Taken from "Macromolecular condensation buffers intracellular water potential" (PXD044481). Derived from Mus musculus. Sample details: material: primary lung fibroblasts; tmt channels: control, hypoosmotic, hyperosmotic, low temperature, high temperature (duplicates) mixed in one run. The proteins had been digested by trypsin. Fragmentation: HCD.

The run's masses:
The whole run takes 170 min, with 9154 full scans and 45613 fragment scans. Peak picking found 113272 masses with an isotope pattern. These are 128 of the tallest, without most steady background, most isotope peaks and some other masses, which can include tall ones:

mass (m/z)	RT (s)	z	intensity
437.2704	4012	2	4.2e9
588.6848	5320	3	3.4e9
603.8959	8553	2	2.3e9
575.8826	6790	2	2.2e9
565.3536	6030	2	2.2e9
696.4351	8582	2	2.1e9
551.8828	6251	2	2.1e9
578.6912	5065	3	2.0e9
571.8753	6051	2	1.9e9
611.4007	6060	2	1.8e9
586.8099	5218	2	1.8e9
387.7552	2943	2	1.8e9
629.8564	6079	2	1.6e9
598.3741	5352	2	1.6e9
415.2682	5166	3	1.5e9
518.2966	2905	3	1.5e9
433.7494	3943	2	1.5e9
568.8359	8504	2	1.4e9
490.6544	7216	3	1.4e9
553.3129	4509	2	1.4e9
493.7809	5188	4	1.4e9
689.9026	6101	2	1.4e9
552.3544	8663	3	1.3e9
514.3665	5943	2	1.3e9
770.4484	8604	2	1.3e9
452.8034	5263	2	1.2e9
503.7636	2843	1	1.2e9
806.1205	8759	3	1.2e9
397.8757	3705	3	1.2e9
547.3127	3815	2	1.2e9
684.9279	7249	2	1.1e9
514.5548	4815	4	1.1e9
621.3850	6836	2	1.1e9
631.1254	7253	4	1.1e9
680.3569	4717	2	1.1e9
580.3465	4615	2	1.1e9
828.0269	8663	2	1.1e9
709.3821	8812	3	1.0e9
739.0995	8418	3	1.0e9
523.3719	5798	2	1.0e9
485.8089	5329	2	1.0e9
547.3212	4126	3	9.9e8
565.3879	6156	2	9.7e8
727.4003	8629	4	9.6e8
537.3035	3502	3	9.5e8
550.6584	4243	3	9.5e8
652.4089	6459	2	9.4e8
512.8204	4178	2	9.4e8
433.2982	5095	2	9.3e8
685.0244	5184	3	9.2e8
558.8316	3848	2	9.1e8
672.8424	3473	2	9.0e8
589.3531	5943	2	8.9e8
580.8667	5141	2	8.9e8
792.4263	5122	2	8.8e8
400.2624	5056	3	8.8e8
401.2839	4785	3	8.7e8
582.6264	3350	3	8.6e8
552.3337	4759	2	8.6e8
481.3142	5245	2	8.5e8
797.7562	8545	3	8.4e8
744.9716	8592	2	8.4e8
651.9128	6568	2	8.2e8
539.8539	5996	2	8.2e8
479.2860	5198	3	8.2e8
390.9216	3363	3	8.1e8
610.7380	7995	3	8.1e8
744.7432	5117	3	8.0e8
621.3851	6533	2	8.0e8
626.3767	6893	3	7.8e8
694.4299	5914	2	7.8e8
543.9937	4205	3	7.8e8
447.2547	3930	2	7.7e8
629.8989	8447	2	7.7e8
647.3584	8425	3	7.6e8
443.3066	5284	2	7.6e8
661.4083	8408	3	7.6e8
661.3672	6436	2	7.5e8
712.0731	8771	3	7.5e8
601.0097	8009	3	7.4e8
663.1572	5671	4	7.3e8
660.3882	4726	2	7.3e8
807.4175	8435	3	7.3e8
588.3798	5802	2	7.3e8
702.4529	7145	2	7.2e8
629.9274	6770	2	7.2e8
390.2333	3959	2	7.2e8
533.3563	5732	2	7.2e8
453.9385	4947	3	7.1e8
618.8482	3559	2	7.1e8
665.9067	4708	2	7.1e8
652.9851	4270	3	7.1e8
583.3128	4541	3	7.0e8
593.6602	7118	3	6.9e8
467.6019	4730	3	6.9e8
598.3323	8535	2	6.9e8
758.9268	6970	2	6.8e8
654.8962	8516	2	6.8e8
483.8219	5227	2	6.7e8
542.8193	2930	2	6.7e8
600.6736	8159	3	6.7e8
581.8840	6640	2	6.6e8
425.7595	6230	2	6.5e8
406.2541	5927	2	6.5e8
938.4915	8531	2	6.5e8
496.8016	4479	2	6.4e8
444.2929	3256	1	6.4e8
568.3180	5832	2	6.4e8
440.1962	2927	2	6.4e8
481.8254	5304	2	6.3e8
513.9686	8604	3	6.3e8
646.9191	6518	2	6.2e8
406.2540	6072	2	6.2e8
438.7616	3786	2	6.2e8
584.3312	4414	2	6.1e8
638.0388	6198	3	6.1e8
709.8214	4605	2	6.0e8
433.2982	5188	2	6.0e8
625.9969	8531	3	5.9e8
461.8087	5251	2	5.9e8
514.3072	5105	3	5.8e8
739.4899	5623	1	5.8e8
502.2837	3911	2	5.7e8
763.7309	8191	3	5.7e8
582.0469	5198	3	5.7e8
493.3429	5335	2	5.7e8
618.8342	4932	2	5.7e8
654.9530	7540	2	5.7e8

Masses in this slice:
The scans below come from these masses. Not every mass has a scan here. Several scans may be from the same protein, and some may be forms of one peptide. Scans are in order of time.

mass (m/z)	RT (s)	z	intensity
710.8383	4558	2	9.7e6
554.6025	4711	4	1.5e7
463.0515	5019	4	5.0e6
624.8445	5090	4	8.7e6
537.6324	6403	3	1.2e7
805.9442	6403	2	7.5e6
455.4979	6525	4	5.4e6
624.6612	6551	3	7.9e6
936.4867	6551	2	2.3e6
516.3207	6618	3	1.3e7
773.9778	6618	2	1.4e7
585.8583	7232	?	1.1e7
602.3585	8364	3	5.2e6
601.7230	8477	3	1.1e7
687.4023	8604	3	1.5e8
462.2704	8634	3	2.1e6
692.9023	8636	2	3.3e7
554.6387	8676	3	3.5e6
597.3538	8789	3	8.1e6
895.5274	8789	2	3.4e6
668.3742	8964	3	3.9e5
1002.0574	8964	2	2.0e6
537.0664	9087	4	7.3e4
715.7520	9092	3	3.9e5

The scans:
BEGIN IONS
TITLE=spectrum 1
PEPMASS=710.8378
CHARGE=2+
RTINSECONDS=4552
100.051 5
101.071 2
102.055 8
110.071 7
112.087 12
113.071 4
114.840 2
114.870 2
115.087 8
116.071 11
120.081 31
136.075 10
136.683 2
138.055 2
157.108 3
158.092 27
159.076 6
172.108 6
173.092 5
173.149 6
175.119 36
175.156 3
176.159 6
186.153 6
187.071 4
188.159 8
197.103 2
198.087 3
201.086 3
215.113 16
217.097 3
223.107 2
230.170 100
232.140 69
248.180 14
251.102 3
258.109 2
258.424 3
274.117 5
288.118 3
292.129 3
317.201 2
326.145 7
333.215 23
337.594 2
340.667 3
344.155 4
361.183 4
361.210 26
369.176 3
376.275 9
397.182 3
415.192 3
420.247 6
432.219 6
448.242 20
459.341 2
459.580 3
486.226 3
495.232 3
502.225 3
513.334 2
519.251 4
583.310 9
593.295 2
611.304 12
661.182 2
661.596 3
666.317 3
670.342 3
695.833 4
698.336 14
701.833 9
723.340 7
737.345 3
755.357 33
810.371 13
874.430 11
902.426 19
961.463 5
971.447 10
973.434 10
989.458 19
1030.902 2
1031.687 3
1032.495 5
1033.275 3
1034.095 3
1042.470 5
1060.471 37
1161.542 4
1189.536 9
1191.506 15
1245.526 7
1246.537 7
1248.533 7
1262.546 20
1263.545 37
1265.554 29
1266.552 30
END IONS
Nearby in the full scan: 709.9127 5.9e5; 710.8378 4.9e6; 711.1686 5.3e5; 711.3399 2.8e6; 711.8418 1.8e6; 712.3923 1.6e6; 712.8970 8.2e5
Ions assigned: y1 = 175.119 | y2 = 232.140 | y3 = 361.183 | y4 = 432.219 | y5 = 519.251 | y6 = 666.317 | y7 = 723.340 | y8 = 810.371 | y9 = 973.434 | y10 = 1060.471 | b1 = 361.210 | b2 = 448.242 | b3 = 611.304 | b4 = 698.336 | b5 = 755.357 | b6 = 902.426 | b7 = 989.458 | b9 = 1189.536 | y1-H2O = 157.108 | y1-NH3 = 158.092 | y2-NH3 = 215.113 | y3-NH3 = 344.155 | y4-NH3 = 415.192 | y5-NH3 = 502.225 | b3-H2O = 593.295 | b5-H2O = 737.345 | b7-H2O = 971.447 | a1 = 333.215 | a2 = 420.247 | a3 = 583.310 | a4 = 670.342 | a6 = 874.430 | a7 = 961.463 | a9 = 1161.542 | parent-H2O^2 = 701.833 | internal-SA = 159.076 | internal-AE-CO = 173.092 | internal-EG = 187.071 | internal-AE = 201.086 | internal-SY-CO = 223.107 | internal-SY = 251.102 | internal-AEG = 258.109 | internal-SGF-H2O = 274.117 | internal-SAE = 288.118 | internal-SGF = 292.129 | immonium E = 102.055 | immonium R-NH3 = 112.087 | immonium F = 120.081 | immonium Y = 136.075 | whole tag = 230.170
Leading candidate: [+229.1629]-MSYSGFSAEGR (0.99)

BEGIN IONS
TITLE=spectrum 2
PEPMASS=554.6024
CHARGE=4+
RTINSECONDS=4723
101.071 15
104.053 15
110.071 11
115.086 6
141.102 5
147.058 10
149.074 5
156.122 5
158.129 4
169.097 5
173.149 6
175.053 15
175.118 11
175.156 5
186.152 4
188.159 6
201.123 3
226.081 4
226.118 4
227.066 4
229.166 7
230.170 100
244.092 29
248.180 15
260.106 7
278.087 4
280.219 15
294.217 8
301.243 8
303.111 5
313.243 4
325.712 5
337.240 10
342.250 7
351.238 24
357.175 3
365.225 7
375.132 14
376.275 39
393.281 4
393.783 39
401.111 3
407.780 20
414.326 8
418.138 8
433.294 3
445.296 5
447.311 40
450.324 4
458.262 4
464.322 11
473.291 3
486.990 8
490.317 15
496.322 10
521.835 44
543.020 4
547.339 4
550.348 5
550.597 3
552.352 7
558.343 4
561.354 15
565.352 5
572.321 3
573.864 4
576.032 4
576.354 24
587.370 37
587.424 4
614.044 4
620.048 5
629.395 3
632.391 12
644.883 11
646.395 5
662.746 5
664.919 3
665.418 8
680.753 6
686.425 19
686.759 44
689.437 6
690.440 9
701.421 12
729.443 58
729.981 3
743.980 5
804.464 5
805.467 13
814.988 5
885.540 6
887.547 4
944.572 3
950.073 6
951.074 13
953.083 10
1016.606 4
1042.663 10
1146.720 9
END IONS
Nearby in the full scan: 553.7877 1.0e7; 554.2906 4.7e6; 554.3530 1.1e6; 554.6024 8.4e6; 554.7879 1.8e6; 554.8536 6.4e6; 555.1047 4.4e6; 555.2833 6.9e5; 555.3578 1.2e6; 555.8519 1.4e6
Ions assigned: y1 = 376.275 | y2 = 490.317 | y3 = 561.354 | y4 = 632.391 | y5 = 729.443 | y5^2 = 365.225 | y7^2 = 587.370 | y8^2 = 644.883 | y9^2 = 701.421 | y11^2 = 814.988 | b1 = 587.424 | b1^2 = 294.217 | b2^2 = 351.238 | b3^2 = 407.780 | b4^2 = 464.322 | b5 = 1042.663 | b5^2 = 521.835 | b6^2 = 565.352 | b7^2 = 743.980 | b7^3 = 496.322 | b9^3 = 552.352 | b10^3 = 576.032 | b11^3 = 614.044 | y2-NH3 = 473.291 | parent-NH3^4 = 550.348 | whole tag = 230.170 | parent-NH3^4 13C = 550.597
Leading candidate: [+229.1629]-K[+229.1629]NILDSK[+229.1629]PAANK[+229.1629] (0.99)

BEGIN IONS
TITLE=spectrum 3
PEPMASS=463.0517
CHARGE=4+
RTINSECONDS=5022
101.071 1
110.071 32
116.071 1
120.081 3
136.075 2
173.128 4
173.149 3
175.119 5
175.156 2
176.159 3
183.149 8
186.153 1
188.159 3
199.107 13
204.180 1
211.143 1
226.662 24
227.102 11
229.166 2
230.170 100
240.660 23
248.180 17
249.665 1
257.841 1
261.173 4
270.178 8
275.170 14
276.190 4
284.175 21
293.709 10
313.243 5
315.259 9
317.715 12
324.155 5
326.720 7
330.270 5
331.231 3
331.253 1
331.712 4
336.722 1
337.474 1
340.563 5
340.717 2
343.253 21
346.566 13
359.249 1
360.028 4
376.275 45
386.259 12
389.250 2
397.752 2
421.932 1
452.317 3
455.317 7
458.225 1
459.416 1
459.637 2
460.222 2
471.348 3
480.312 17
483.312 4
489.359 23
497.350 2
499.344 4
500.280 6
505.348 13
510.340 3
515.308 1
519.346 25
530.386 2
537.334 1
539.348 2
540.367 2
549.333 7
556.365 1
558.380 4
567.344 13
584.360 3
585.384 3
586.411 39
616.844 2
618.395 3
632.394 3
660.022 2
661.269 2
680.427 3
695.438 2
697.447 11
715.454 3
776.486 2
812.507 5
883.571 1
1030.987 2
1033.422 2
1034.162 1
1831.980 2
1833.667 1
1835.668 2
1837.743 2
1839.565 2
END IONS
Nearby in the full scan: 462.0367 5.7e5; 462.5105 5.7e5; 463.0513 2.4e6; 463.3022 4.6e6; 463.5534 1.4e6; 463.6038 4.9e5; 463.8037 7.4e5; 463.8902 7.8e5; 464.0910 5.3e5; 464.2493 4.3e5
Ions assigned: y1 = 376.275 | y2 = 489.359 | y3 = 586.411 | y3^2 = 293.709 | y4 = 715.454 | y5 = 812.507 | y6^2 = 585.384 | b1 = 343.253 | b2 = 480.312 | b2^2 = 240.660 | b3 = 567.344 | b3^2 = 284.175 | b4 = 680.427 | b4^2 = 340.717 | b5^2 = 519.346 | b5^3 = 346.566 | b7^2 = 632.394 | b7^3 = 421.932 | y1-NH3 = 359.249 | y2-H2O = 471.348 | y4-H2O = 697.447 | y5-H2O^2 = 397.752 | b3-H2O = 549.333 | b3-H2O^2 = 275.170 | b4-H2O^2 = 331.712 | b5-H2O^2 = 510.340 | a1 = 315.259 | a2 = 452.317 | a3 = 539.348 | internal-PL-CO = 183.149 | internal-PE-CO = 199.107 | internal-PL = 211.143 | internal-PE = 227.102 | internal-PEP = 324.155 | internal-K[+229.1629]P = 455.317 | internal-SLK[+229.1629]-H2O = 540.367 | internal-SLK[+229.1629] = 558.380 | internal-K[+229.1629]PE = 584.360 | internal-HSLK[+229.1629] = 695.438 | immonium H = 110.071 | whole tag = 230.170
Leading candidate: [+229.1629]-LHSLK[+229.1629]PEPLK[+229.1629] (0.99)

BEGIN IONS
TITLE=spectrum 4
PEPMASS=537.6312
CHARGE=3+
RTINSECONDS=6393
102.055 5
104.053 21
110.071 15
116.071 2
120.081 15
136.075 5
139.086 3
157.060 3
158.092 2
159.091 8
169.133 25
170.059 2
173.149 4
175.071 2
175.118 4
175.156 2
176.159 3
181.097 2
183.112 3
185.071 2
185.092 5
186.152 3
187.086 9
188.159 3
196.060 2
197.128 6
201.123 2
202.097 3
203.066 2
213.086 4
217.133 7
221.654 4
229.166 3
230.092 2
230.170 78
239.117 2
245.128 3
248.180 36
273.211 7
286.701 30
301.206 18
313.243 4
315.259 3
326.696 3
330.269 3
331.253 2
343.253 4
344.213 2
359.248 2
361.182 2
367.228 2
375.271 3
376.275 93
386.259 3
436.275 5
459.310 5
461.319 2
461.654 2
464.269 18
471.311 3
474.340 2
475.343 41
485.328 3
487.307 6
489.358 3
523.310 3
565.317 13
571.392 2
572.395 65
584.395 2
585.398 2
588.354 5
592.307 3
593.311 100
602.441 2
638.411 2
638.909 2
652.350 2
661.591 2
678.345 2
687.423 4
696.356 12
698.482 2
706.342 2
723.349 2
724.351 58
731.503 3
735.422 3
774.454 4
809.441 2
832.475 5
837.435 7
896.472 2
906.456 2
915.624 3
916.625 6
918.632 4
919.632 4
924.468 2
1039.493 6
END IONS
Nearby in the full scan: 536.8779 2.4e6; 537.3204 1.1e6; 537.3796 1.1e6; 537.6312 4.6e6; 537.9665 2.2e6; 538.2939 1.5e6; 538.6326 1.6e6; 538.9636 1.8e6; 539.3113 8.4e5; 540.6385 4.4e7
Ions assigned: y1 = 376.275 | y2 = 475.343 | y3 = 572.395 | y3^2 = 286.701 | y4 = 687.423 | y4^2 = 344.213 | y5 = 774.454 | b1 = 301.206 | b2 = 464.269 | b3 = 593.311 | b4 = 724.351 | b5 = 837.435 | b6 = 924.468 | b7 = 1039.493 | y1-NH3 = 359.248 | b4-H2O = 706.342 | b6-H2O = 906.456 | a1 = 273.211 | a2 = 436.275 | a3 = 565.317 | a4 = 696.356 | a5 = 809.441 | a6 = 896.472 | internal-PV-CO = 169.133 | internal-SD-CO = 175.071 | internal-LS-H2O = 183.112 | internal-DP-CO = 185.092 | internal-PV = 197.128 | internal-LS = 201.123 | internal-SD = 203.066 | internal-DP = 213.086 | immonium E = 102.055 | immonium M = 104.053 | immonium Y = 136.075 | whole tag = 230.170
Leading candidate: [+229.1629]-AYEMLSDPVK[+229.1629] (0.99)

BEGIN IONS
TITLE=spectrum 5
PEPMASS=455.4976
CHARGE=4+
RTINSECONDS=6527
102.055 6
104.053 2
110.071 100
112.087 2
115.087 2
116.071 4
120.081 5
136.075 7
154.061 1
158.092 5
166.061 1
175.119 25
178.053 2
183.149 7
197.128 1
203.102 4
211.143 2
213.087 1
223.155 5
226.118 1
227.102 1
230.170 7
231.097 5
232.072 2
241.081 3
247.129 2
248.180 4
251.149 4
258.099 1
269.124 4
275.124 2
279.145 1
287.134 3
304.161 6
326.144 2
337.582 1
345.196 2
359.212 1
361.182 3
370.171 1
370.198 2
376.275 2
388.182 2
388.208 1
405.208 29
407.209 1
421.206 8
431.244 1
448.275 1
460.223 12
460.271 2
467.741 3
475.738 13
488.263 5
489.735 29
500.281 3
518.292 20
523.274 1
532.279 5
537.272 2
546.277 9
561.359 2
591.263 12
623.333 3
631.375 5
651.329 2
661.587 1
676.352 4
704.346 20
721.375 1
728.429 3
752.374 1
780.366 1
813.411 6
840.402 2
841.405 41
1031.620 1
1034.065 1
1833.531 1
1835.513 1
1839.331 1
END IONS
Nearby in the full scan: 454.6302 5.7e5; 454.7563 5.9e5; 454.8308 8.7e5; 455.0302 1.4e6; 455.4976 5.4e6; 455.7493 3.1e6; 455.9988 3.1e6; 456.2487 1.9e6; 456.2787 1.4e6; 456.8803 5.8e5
Ions assigned: y1 = 175.119 | y2 = 304.161 | y3 = 405.208 | y4 = 518.292 | y5 = 631.375 | y6 = 728.429 | b1 = 345.196 | b2 = 460.223 | b3 = 591.263 | b4 = 704.346 | b5 = 841.405 | b5^2 = 421.206 | b6^2 = 489.735 | b7^2 = 546.277 | y1-NH3 = 158.092 | y2-NH3 = 287.134 | y3-NH3 = 388.182 | y4-H2O = 500.281 | b7-H2O^2 = 537.272 | a4 = 676.352 | a5 = 813.411 | internal-LP-CO = 183.149 | internal-TE-CO = 203.102 | internal-LP = 211.143 | internal-TE-H2O = 213.087 | internal-IH-CO = 223.155 | internal-TE = 231.097 | internal-HH-CO = 247.129 | internal-IH = 251.149 | internal-HH = 275.124 | internal-IHH = 388.208 | immonium E = 102.055 | immonium M = 104.053 | immonium H = 110.071 | immonium R-NH3 = 112.087 | whole tag = 230.170
Leading candidate: [+229.1629]-DDMIHHLPLLTER (0.99)

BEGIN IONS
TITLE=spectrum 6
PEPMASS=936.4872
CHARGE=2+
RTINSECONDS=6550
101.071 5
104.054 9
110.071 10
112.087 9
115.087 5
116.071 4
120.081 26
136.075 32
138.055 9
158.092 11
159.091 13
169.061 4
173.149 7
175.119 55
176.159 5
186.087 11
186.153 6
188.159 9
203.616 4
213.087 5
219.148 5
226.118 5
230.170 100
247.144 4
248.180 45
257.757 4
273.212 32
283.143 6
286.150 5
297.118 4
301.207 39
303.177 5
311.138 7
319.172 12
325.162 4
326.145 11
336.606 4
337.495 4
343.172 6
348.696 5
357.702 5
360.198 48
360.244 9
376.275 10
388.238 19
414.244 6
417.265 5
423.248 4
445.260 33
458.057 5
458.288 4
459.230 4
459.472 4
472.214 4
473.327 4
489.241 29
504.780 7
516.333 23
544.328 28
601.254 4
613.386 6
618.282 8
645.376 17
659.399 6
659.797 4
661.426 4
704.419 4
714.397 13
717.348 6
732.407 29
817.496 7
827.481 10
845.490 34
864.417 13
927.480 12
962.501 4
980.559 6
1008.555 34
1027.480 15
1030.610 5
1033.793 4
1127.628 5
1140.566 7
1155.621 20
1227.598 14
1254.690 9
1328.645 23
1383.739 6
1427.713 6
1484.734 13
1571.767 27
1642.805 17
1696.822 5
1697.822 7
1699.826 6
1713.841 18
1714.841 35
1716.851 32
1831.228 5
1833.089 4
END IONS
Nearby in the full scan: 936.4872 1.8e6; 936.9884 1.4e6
Ions assigned: y1 = 175.119 | y2 = 303.177 | y3 = 360.198 | y4 = 489.241 | y5 = 618.282 | y6 = 717.348 | y7 = 864.417 | y8 = 1027.480 | y9 = 1140.566 | y10 = 1227.598 | y11 = 1328.645 | y12 = 1427.713 | y13 = 1484.734 | y14 = 1571.767 | b1 = 301.207 | b2 = 388.238 | b3 = 445.260 | b4 = 544.328 | b5 = 645.376 | b6 = 732.407 | b7 = 845.490 | b8 = 1008.555 | b9 = 1155.621 | b10 = 1254.690 | b11 = 1383.739 | y1-NH3 = 158.092 | y2-NH3 = 286.150 | y3-NH3 = 343.172 | y4-NH3 = 472.214 | y5-NH3 = 601.254 | b6-H2O = 714.397 | b7-H2O = 827.481 | a1 = 273.212 | a2 = 360.244 | a3 = 417.265 | a4 = 516.333 | a7 = 817.496 | a8 = 980.559 | a9 = 1127.628 | parent-H2O^2 = 927.480 | internal-GQ = 186.087 | internal-FV-CO = 219.148 | internal-FV = 247.144 | internal-YF-CO = 283.143 | internal-YF = 311.138 | immonium Q = 101.071 | immonium R-NH3 = 112.087 | immonium F = 120.081 | immonium Y = 136.075 | whole tag = 230.170
Leading candidate: [+229.1629]-ASGVTSLYFVEEGQR (0.99)

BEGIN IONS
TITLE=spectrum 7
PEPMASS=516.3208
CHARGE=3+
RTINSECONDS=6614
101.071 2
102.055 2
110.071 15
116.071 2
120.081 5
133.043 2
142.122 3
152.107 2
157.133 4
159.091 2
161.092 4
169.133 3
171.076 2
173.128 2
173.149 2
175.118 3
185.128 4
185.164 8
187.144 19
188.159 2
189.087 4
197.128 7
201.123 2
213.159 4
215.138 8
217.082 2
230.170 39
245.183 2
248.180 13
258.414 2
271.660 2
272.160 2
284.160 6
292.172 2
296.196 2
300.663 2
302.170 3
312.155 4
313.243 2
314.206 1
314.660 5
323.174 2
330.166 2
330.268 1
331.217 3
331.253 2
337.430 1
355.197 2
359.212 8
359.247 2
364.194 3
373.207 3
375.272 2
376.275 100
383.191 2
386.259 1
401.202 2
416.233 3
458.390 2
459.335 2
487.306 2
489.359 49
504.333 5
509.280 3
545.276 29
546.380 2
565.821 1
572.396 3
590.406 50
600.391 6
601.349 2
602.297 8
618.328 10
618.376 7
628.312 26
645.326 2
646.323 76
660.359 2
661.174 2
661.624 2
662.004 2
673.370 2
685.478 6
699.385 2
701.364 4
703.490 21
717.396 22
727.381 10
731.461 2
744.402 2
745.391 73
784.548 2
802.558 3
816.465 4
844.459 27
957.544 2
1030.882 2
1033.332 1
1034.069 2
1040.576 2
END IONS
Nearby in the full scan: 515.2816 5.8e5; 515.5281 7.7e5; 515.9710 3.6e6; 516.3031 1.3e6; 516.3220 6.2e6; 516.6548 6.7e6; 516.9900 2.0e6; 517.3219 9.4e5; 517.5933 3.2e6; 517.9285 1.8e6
Ions assigned: y1 = 376.275 | y2 = 489.359 | y2^2 = 245.183 | y3 = 590.406 | y4 = 703.490 | y5 = 802.558 | b1 = 359.212 | b2 = 416.233 | b3 = 545.276 | b4 = 646.323 | b5 = 745.391 | b6 = 844.459 | b7 = 957.544 | y1-NH3 = 359.247 | y3-H2O = 572.396 | y4-H2O = 685.478 | y5-H2O = 784.548 | b4-H2O = 628.312 | b5-H2O = 727.381 | b8-H2O = 1040.576 | a1 = 331.217 | a4 = 618.328 | a5 = 717.396 | a6 = 816.465 | internal-TV-CO = 173.128 | internal-VL-CO = 185.164 | internal-LT-CO = 187.144 | internal-LT-H2O = 197.128 | internal-TV = 201.123 | internal-VL = 213.159 | internal-LT = 215.138 | internal-VLT-H2O = 296.196 | internal-ETV-H2O = 312.155 | internal-VLT = 314.206 | internal-ETV = 330.166 | immonium E = 102.055 | whole tag = 230.170
Leading candidate: [+229.1629]-EGETVVLTLK[+229.1629] (0.99)

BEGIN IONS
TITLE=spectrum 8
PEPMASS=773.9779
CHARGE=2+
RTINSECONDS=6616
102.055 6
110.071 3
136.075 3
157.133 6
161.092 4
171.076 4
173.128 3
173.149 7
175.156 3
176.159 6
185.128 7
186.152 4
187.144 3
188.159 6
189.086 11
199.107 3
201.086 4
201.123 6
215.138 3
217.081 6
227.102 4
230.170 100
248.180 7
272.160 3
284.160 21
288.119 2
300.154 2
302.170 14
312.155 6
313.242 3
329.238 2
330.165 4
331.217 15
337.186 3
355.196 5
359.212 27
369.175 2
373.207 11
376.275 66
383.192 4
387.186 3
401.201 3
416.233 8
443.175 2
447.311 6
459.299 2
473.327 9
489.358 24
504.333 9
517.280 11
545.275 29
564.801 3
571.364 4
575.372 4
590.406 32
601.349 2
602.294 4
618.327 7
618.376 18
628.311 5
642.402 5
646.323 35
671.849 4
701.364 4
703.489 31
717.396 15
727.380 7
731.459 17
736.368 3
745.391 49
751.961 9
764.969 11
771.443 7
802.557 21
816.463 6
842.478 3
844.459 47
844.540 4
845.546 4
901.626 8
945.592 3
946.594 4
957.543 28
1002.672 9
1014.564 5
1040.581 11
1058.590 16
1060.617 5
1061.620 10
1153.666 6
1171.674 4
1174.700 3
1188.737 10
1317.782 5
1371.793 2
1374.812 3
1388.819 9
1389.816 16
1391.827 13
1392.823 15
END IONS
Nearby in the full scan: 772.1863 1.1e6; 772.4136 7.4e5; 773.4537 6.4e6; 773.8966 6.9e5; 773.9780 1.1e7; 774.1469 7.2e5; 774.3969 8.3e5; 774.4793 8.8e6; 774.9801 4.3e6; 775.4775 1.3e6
Same neutral mass as scan 7, at another charge and at about the same time. Shared peaks include that scan's b5, b6, b7, y1, y2, y3, y4 and y5.
Ions assigned: y1 = 376.275 | y2 = 489.358 | y3 = 590.406 | y4 = 703.489 | y5 = 802.557 | y6 = 901.626 | y7 = 1002.672 | y9 = 1188.737 | b1 = 359.212 | b2 = 416.233 | b3 = 545.275 | b4 = 646.323 | b5 = 745.391 | b6 = 844.459 | b7 = 957.543 | b8 = 1058.590 | b9 = 1171.674 | b4-H2O = 628.311 | b5-H2O = 727.380 | b8-H2O = 1040.581 | b9-H2O = 1153.666 | a1 = 331.217 | a3 = 517.280 | a4 = 618.327 | a5 = 717.396 | a6 = 816.463 | parent-H2O^2 = 764.969 | internal-TV-CO = 173.128 | internal-LT-CO = 187.144 | internal-TV = 201.123 | internal-LT = 215.138 | internal-GET = 288.119 | internal-ETV-H2O = 312.155 | internal-ETV = 330.165 | internal-GETV = 387.186 | immonium E = 102.055 | whole tag = 230.170
Leading candidate: [+229.1629]-EGETVVLTLK[+229.1629] (0.99)

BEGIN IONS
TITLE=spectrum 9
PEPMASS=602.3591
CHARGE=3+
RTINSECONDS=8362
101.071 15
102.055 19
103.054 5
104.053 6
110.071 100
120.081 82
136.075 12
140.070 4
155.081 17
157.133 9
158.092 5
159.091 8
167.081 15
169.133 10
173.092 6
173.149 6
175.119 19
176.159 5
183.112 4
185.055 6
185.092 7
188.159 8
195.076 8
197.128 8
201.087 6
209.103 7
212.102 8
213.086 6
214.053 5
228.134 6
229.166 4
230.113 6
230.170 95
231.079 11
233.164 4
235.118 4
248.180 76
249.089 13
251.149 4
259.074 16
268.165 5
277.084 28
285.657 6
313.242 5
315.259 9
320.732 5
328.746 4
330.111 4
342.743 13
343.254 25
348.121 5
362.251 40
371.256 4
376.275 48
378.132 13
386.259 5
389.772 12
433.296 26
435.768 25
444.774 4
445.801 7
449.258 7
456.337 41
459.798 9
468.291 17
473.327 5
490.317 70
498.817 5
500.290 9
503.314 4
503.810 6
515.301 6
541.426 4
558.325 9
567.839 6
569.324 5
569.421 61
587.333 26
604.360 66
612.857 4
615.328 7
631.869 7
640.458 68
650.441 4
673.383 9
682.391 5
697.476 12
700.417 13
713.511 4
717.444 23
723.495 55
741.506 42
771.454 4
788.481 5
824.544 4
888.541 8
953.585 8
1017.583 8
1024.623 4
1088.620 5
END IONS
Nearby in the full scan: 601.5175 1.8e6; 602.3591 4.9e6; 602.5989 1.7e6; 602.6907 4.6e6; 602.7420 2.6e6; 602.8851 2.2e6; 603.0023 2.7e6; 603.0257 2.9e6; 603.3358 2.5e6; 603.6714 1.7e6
Ions assigned: y1 = 376.275 | y2 = 433.296 | y3 = 490.317 | y4 = 604.360 | y5 = 717.444 | y6 = 788.481 | b1 = 343.254 | b2 = 456.337 | b3 = 569.421 | b4 = 640.458 | b5 = 741.506 | b6 = 888.541 | b7 = 1017.583 | b8 = 1088.620 | y4-NH3 = 587.333 | y5-NH3 = 700.417 | y6-NH3 = 771.454 | b5-H2O = 723.495 | b6-CH4SO = 824.544 | b7-CH4SO = 953.585 | b8-CH4SO = 1024.623 | a1 = 315.259 | a3 = 541.426 | a5 = 713.511 | internal-M[+15.9949]EA-H2O = 330.111 | internal-M[+15.9949]EA = 348.121 | internal-TM[+15.9949]E = 378.132 | immonium E = 102.055 | immonium M = 104.053 | whole tag = 230.170
Leading candidate: [+229.1629]-LLLATM[+15.9949]EALNGGK[+229.1629] (0.99)

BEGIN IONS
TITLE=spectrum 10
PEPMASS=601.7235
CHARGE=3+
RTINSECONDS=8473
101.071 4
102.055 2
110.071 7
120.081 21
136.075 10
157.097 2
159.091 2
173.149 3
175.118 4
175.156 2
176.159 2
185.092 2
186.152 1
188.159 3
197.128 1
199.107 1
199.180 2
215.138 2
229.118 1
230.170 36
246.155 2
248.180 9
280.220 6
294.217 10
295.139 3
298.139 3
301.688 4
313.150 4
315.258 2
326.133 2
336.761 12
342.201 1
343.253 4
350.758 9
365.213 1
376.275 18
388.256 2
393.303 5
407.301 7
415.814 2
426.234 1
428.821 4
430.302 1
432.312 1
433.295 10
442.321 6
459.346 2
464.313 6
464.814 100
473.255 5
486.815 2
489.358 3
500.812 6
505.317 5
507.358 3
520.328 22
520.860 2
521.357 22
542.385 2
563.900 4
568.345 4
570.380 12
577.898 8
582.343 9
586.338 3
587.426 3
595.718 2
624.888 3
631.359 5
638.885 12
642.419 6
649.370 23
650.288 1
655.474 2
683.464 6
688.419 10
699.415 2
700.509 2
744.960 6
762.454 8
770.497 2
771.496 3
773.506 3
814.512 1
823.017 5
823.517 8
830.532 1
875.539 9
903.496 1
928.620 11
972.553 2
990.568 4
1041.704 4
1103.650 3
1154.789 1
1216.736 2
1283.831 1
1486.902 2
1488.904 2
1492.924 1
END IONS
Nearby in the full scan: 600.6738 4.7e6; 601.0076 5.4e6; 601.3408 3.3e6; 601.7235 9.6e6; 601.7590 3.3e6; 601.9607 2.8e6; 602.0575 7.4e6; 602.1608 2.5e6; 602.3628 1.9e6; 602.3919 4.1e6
Ions assigned: y1 = 376.275 | y2 = 433.295 | y3 = 520.328 | y4 = 649.370 | y5 = 762.454 | y6 = 875.539 | y7 = 990.568 | y8 = 1103.650 | y9 = 1216.736 | b1 = 587.426 | b1^2 = 294.217 | b2 = 700.509 | b2^2 = 350.758 | b3^2 = 407.301 | b4 = 928.620 | b4^2 = 464.814 | b5 = 1041.704 | b5^2 = 521.357 | b6 = 1154.789 | b6^2 = 577.898 | b7 = 1283.831 | b7^2 = 642.419 | y4-H2O = 631.359 | y7-H2O = 972.553 | parent-H2O^3 = 595.718 | internal-LD = 229.118 | internal-ILD = 342.201 | immonium E = 102.055 | whole tag = 230.170
Leading candidate: [+229.1629]-K[+229.1629]ILDLIESGK[+229.1629] (0.99)

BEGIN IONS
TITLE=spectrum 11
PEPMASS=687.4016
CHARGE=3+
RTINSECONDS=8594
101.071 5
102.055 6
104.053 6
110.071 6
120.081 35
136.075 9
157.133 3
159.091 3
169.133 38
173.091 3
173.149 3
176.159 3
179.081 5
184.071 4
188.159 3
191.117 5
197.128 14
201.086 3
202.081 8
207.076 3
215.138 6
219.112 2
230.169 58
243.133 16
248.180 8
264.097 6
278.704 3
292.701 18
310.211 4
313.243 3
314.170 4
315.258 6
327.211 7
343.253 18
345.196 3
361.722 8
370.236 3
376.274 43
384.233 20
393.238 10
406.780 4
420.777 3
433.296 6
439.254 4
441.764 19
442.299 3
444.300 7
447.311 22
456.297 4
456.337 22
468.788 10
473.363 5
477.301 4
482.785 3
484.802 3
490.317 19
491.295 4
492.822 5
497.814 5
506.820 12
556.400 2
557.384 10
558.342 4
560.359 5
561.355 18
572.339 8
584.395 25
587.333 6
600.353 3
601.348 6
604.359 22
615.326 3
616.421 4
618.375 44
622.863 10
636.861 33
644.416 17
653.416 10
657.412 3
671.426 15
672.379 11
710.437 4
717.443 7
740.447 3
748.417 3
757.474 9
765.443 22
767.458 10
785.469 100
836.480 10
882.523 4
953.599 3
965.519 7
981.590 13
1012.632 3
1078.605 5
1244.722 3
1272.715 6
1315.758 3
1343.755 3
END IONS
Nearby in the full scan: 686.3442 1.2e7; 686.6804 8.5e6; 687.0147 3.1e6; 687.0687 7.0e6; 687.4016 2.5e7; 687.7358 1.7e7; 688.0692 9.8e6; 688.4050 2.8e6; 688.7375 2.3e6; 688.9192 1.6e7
Against scan 9, this peptide measures about 255.13 Da heavier. The peaks in common include scan 9's y1, y2, y3, y4 and y5. Shifted by that mass: that scan's b7 to 1272.715 (b9 here), b8 to 1343.755 (b10 here).
Ions assigned: y1 = 376.274 | y2 = 433.296 | y3 = 490.317 | y4 = 604.359 | y5 = 717.443 | b1 = 345.196 | b5^2 = 420.777 | b6^2 = 456.297 | b7 = 1012.632 | b7^2 = 506.820 | b8^2 = 572.339 | b9 = 1272.715 | b9^2 = 636.861 | b10 = 1343.755 | b10^2 = 672.379 | y4-NH3 = 587.333 | b4-NH3 = 710.437 | b7-H2O^2 = 497.814 | a9 = 1244.722 | a10 = 1315.758 | immonium E = 102.055 | immonium M = 104.053 | whole tag = 230.169
Leading candidate: [+229.1629]-DRLLLATMEALNGGK[+229.1629] (0.99)
Probably mixed in: [+229.1629]-LLQSNPVLEAFGNAK[+229.1629] (3+, m/z 687.07): y2 = 447.311 | b2 = 456.337 | y3 = 561.355 | b3 = 584.395 | y4 = 618.375 | b4 = 671.426 | y5 = 765.443 | b5 = 785.469 | y6 = 836.480 | b6 = 882.523 | y7 = 965.519 | b7 = 981.590 | y8 = 1078.605

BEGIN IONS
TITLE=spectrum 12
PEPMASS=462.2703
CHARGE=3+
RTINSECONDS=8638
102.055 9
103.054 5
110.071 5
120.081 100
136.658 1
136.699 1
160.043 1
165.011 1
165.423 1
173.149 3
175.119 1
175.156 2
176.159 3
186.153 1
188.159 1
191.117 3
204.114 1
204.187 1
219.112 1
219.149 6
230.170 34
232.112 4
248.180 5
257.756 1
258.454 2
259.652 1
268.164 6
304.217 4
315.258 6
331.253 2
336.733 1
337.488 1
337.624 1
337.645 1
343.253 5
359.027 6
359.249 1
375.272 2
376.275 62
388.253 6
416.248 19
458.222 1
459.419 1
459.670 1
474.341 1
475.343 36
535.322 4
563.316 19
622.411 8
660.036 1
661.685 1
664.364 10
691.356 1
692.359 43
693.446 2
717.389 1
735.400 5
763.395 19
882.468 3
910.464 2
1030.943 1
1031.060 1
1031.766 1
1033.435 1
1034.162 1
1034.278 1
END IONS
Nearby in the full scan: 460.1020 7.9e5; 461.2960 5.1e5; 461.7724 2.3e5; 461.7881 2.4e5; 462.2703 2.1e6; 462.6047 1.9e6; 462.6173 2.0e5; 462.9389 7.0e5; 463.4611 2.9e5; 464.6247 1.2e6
Ions assigned: y1 = 376.275 | y2 = 475.343 | y3 = 622.411 | y4 = 693.446 | b1 = 416.248 | b2 = 563.316 | b3 = 692.359 | b4 = 763.395 | b5 = 910.464 | y1-NH3 = 359.249 | a1 = 388.253 | a2 = 535.322 | a3 = 664.364 | a4 = 735.400 | a5 = 882.468 | internal-AF-CO = 191.117 | internal-AF = 219.112 | immonium E = 102.055 | immonium F = 120.081 | whole tag = 230.170
Leading candidate: [+229.1629]-WFEAFVK[+229.1629] (0.99)

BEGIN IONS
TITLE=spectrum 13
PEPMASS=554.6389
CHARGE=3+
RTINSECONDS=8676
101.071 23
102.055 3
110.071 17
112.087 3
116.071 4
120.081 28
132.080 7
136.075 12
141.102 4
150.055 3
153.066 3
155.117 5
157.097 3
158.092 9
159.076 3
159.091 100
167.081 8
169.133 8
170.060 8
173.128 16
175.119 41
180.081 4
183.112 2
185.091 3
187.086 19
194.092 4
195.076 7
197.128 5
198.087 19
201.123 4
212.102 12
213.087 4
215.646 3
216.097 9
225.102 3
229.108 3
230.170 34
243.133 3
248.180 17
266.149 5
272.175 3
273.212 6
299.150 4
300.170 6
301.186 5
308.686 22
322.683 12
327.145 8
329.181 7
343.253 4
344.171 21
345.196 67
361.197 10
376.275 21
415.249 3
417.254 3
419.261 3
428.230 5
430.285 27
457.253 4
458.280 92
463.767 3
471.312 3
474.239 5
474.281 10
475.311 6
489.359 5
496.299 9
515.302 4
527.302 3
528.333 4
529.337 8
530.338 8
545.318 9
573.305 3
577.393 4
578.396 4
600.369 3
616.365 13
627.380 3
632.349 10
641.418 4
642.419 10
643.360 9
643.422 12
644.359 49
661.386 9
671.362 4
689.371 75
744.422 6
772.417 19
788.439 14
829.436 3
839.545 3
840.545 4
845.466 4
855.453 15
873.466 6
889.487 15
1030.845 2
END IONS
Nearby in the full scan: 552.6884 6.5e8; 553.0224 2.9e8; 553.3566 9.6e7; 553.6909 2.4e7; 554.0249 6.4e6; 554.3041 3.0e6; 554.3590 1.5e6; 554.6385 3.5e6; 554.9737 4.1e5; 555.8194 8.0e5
Ions assigned: y1 = 175.119 | y2 = 361.197 | y3 = 474.281 | y4 = 545.318 | y5 = 632.349 | y6 = 689.371 | y7 = 788.439 | y8 = 889.487 | b1 = 345.196 | b2 = 458.280 | b3 = 644.359 | b4 = 772.417 | b5 = 873.466 | y1-NH3 = 158.092 | y2-NH3 = 344.171 | y3-NH3 = 457.253 | y6-H2O = 671.362 | b5-H2O = 855.453 | a2 = 430.285 | a3 = 616.365 | a4 = 744.422 | a5 = 845.466 | internal-VG = 157.097 | internal-SA = 159.076 | internal-TV-CO = 173.128 | internal-TV-H2O = 183.112 | internal-GSA-H2O = 198.087 | internal-TV = 201.123 | internal-GSA = 216.097 | internal-IW-CO = 272.175 | internal-IW = 300.170 | internal-QTV = 329.181 | internal-IWQ = 428.230 | immonium Q = 101.071 | immonium R-NH3 = 112.087 | immonium W = 159.091 | whole tag = 230.170
Leading candidate: [+229.1629]-DIWQTVGSALWR picked at isotope +1 (0.99)

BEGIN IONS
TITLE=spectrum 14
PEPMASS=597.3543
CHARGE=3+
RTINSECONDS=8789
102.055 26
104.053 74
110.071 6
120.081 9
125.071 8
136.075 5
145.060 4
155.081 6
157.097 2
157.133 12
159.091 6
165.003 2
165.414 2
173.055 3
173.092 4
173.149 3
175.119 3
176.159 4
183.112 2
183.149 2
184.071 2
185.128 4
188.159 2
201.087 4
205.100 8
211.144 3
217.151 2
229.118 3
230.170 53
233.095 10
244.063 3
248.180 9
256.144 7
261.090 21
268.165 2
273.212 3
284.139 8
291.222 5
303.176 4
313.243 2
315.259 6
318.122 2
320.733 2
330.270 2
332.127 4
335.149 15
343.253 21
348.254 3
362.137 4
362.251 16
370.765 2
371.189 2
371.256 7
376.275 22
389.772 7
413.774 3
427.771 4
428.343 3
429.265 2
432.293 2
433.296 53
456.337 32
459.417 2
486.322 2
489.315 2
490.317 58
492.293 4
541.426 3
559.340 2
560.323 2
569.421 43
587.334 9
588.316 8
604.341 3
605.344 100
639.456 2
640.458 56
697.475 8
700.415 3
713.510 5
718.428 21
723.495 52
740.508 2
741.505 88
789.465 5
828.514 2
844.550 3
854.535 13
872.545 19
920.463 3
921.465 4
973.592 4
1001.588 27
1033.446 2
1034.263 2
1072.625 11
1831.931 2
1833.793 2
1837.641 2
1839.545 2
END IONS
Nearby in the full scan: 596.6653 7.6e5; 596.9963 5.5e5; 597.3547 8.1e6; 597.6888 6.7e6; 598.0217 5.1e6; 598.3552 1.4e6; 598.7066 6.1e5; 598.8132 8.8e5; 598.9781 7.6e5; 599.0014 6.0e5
Against scan 9, the neutral mass is about 15.01 Da lighter. Recurring here: that scan's b1, b2, b3, b4, b5, y1, y2 and y3.
Ions assigned: y1 = 376.275 | y2 = 433.296 | y2^2 = 217.151 | y3 = 490.317 | y4 = 605.344 | y4^2 = 303.176 | y5 = 718.428 | y6 = 789.465 | b1 = 343.253 | b2 = 456.337 | b3 = 569.421 | b4 = 640.458 | b5 = 741.505 | b6 = 872.545 | b7 = 1001.588 | b8 = 1072.625 | y4-H2O = 587.334 | y4-NH3 = 588.316 | b5-H2O = 723.495 | b6-H2O = 854.535 | a1 = 315.259 | a2 = 428.343 | a3 = 541.426 | a5 = 713.510 | a6 = 844.550 | a7 = 973.592 | internal-N[+0.9840]G-CO = 145.060 | internal-AT-H2O = 155.081 | internal-LA-CO = 157.133 | internal-N[+0.9840]G = 173.055 | internal-AT = 173.092 | internal-LA = 185.128 | internal-EA = 201.087 | internal-TM-CO = 205.100 | internal-LN[+0.9840] = 229.118 | internal-TM = 233.095 | internal-ME = 261.090 | internal-MEA = 332.127 | internal-TME = 362.137 | immonium E = 102.055 | immonium M = 104.053 | whole tag = 230.170
Leading candidate: [+229.1629]-LLLATMEALN[+0.9840]GGK[+229.1629] (0.99)

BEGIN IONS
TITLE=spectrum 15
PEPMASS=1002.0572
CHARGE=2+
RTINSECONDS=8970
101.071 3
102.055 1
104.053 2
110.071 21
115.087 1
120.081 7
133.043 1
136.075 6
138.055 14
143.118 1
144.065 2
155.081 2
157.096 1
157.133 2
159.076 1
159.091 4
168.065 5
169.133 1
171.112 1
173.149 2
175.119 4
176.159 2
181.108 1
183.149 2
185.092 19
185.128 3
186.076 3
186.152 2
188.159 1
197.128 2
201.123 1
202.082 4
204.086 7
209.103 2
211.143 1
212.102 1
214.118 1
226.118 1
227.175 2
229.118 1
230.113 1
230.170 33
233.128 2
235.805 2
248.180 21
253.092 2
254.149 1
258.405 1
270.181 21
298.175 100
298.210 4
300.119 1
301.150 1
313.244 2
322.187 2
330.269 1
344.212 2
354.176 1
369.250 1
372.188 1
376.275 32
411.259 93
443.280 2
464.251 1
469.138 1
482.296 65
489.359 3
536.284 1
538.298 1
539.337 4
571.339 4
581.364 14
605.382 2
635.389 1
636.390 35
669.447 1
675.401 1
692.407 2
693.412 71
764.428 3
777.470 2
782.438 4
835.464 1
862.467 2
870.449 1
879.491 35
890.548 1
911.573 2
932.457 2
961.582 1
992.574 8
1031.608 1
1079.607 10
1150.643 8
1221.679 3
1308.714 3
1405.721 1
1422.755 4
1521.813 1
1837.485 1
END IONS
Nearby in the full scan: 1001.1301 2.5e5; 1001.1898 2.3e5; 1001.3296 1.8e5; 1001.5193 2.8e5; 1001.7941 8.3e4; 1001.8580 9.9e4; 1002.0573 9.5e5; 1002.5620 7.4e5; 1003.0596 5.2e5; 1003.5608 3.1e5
Ions assigned: y1 = 376.275 | y2 = 539.337 | y3 = 636.390 | y4 = 693.412 | y5 = 879.491 | y6 = 992.574 | y7 = 1079.607 | y8 = 1150.643 | y9 = 1221.679 | y10 = 1308.714 | y11 = 1422.755 | y12 = 1521.813 | b2 = 185.092 | b3 = 298.175 | b4 = 411.259 | b5 = 482.296 | b6 = 581.364 | b8 = 782.438 | y4-H2O = 675.401 | y5-NH3 = 862.467 | y11-NH3 = 1405.721 | b8-H2O = 764.428 | b9-H2O = 835.464 | a2 = 157.096 | a3 = 270.181 | internal-AV-CO = 143.118 | internal-GP = 155.081 | internal-AL-CO = 157.133 | internal-SA = 159.076 | internal-AV = 171.112 | internal-AL = 185.128 | internal-SL = 201.123 | internal-NS = 202.082 | internal-SAA-H2O = 212.102 | internal-VN = 214.118 | internal-LL = 227.175 | internal-SAA = 230.113 | internal-ALL = 298.210 | internal-VNS = 301.150 | internal-ALLA = 369.250 | internal-AVNS = 372.188 | immonium Y = 136.075 | immonium W = 159.091 | whole tag = 230.170
Leading candidate: [+42.0106]-AALLAVNSAASLWGPYK[+229.1629] (0.99)

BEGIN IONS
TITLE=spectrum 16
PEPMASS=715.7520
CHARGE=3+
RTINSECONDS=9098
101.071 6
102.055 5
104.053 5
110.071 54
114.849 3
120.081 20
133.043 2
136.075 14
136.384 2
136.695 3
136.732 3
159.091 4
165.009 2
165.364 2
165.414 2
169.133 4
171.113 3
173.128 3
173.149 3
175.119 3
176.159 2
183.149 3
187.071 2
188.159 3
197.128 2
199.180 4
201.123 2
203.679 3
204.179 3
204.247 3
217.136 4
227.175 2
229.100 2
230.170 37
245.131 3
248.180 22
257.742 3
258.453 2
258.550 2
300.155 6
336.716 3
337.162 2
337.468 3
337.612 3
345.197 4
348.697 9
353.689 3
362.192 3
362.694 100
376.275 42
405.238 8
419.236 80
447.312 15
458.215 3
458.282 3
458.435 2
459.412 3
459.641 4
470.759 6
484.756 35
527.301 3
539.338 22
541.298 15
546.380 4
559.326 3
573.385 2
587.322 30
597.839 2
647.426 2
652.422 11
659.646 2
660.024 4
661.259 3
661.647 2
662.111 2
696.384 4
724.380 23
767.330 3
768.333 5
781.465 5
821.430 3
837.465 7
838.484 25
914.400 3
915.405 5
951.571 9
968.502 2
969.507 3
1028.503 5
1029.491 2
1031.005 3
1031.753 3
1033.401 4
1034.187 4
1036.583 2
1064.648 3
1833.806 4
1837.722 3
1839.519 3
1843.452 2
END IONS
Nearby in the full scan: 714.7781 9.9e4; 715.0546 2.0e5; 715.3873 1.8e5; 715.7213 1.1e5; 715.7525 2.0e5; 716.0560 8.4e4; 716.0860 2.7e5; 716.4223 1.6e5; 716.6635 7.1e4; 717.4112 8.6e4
Ions assigned: y1 = 376.275 | y2 = 539.338 | y3 = 652.422 | y4 = 781.465 | y5 = 838.484 | y6 = 951.571 | y7 = 1064.648 | b1 = 345.197 | b2 = 458.282 | b3 = 587.322 | b4 = 724.380 | b4^2 = 362.694 | b5 = 837.465 | b5^2 = 419.236 | b6 = 968.502 | b6^2 = 484.756 | b7^2 = 541.298 | b8^2 = 597.839 | b4-H2O^2 = 353.689 | a3 = 559.326 | a4 = 696.384 | internal-IG = 171.113 | internal-GE = 187.071 | internal-LL-CO = 199.180 | internal-LM-CO = 217.136 | internal-LL = 227.175 | internal-LM = 245.131 | internal-IGE = 300.155 | immonium E = 102.055 | immonium M = 104.053 | immonium H = 110.071 | immonium Y = 136.075 | whole tag = 230.170 | b6 13C = 969.507
Leading candidate: [+229.1629]-DLEHLMLLIGELYK[+229.1629] (0.99)

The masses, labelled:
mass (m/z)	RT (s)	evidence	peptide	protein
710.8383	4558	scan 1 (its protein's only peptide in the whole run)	[+229.1629]-MSYSGFSAEGR	Abraxas2 (rests on one peptide)
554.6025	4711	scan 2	[+229.1629]-K[+229.1629]NILDSK[+229.1629]PAANK[+229.1629]	Coro1c
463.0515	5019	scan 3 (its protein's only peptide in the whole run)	[+229.1629]-LHSLK[+229.1629]PEPLK[+229.1629]	Rps6kc1 (rests on one peptide)
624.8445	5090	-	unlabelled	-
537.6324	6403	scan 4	[+229.1629]-AYEMLSDPVK[+229.1629]	Dnajc2
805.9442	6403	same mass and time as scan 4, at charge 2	[+229.1629]-AYEMLSDPVK[+229.1629]	Dnajc2
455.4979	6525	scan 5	[+229.1629]-DDMIHHLPLLTER	Nup205
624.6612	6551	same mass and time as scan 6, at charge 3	[+229.1629]-ASGVTSLYFVEEGQR	Trmt2a
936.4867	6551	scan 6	[+229.1629]-ASGVTSLYFVEEGQR	Trmt2a
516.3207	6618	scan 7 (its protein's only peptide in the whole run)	[+229.1629]-EGETVVLTLK[+229.1629]	Sart1 (rests on one peptide)
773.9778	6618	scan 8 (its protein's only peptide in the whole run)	[+229.1629]-EGETVVLTLK[+229.1629]	Sart1 (rests on one peptide)
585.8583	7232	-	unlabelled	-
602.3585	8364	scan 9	[+229.1629]-LLLATM[+15.9949]EALNGGK[+229.1629]	Aldh1a1
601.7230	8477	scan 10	[+229.1629]-K[+229.1629]ILDLIESGK[+229.1629]	Aldh1a1
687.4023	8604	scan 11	[+229.1629]-DRLLLATMEALNGGK[+229.1629]	Aldh1a1
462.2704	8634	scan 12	[+229.1629]-WFEAFVK[+229.1629]	Dnajc2
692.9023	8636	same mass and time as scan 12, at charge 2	[+229.1629]-WFEAFVK[+229.1629]	Dnajc2
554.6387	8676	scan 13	[+229.1629]-DIWQTVGSALWR picked at isotope +1	Nup205
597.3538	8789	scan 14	[+229.1629]-LLLATMEALN[+0.9840]GGK[+229.1629]	Aldh1a1
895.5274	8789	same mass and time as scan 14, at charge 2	[+229.1629]-LLLATMEALN[+0.9840]GGK[+229.1629]	Aldh1a1
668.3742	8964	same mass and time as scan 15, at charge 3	[+42.0106]-AALLAVNSAASLWGPYK[+229.1629]	Nup205
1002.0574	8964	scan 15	[+42.0106]-AALLAVNSAASLWGPYK[+229.1629]	Nup205
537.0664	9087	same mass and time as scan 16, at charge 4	[+229.1629]-DLEHLMLLIGELYK[+229.1629]	Nup205
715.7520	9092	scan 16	[+229.1629]-DLEHLMLLIGELYK[+229.1629]	Nup205

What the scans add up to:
- Scans 4 and 12: 2 peptides of DnaJ homolog subfamily C member 2 (Dnajc2, P54103). These scans cover residues 34-40 and 144-153 of its 621 residues.
- Scans 5, 13, 15 and 16: 4 peptides of Nucleoporin 205 (Nup205, B9EJ54). These scans cover residues 2-30, 292-304 and 438-451 of its 2008 residues.
- Scans 9, 10, 11 and 14: 3 peptides of Aldehyde dehydrogenase 1A1 (Aldh1a1, P24549). These scans cover residues 99-113 and 353-362 of its 501 residues.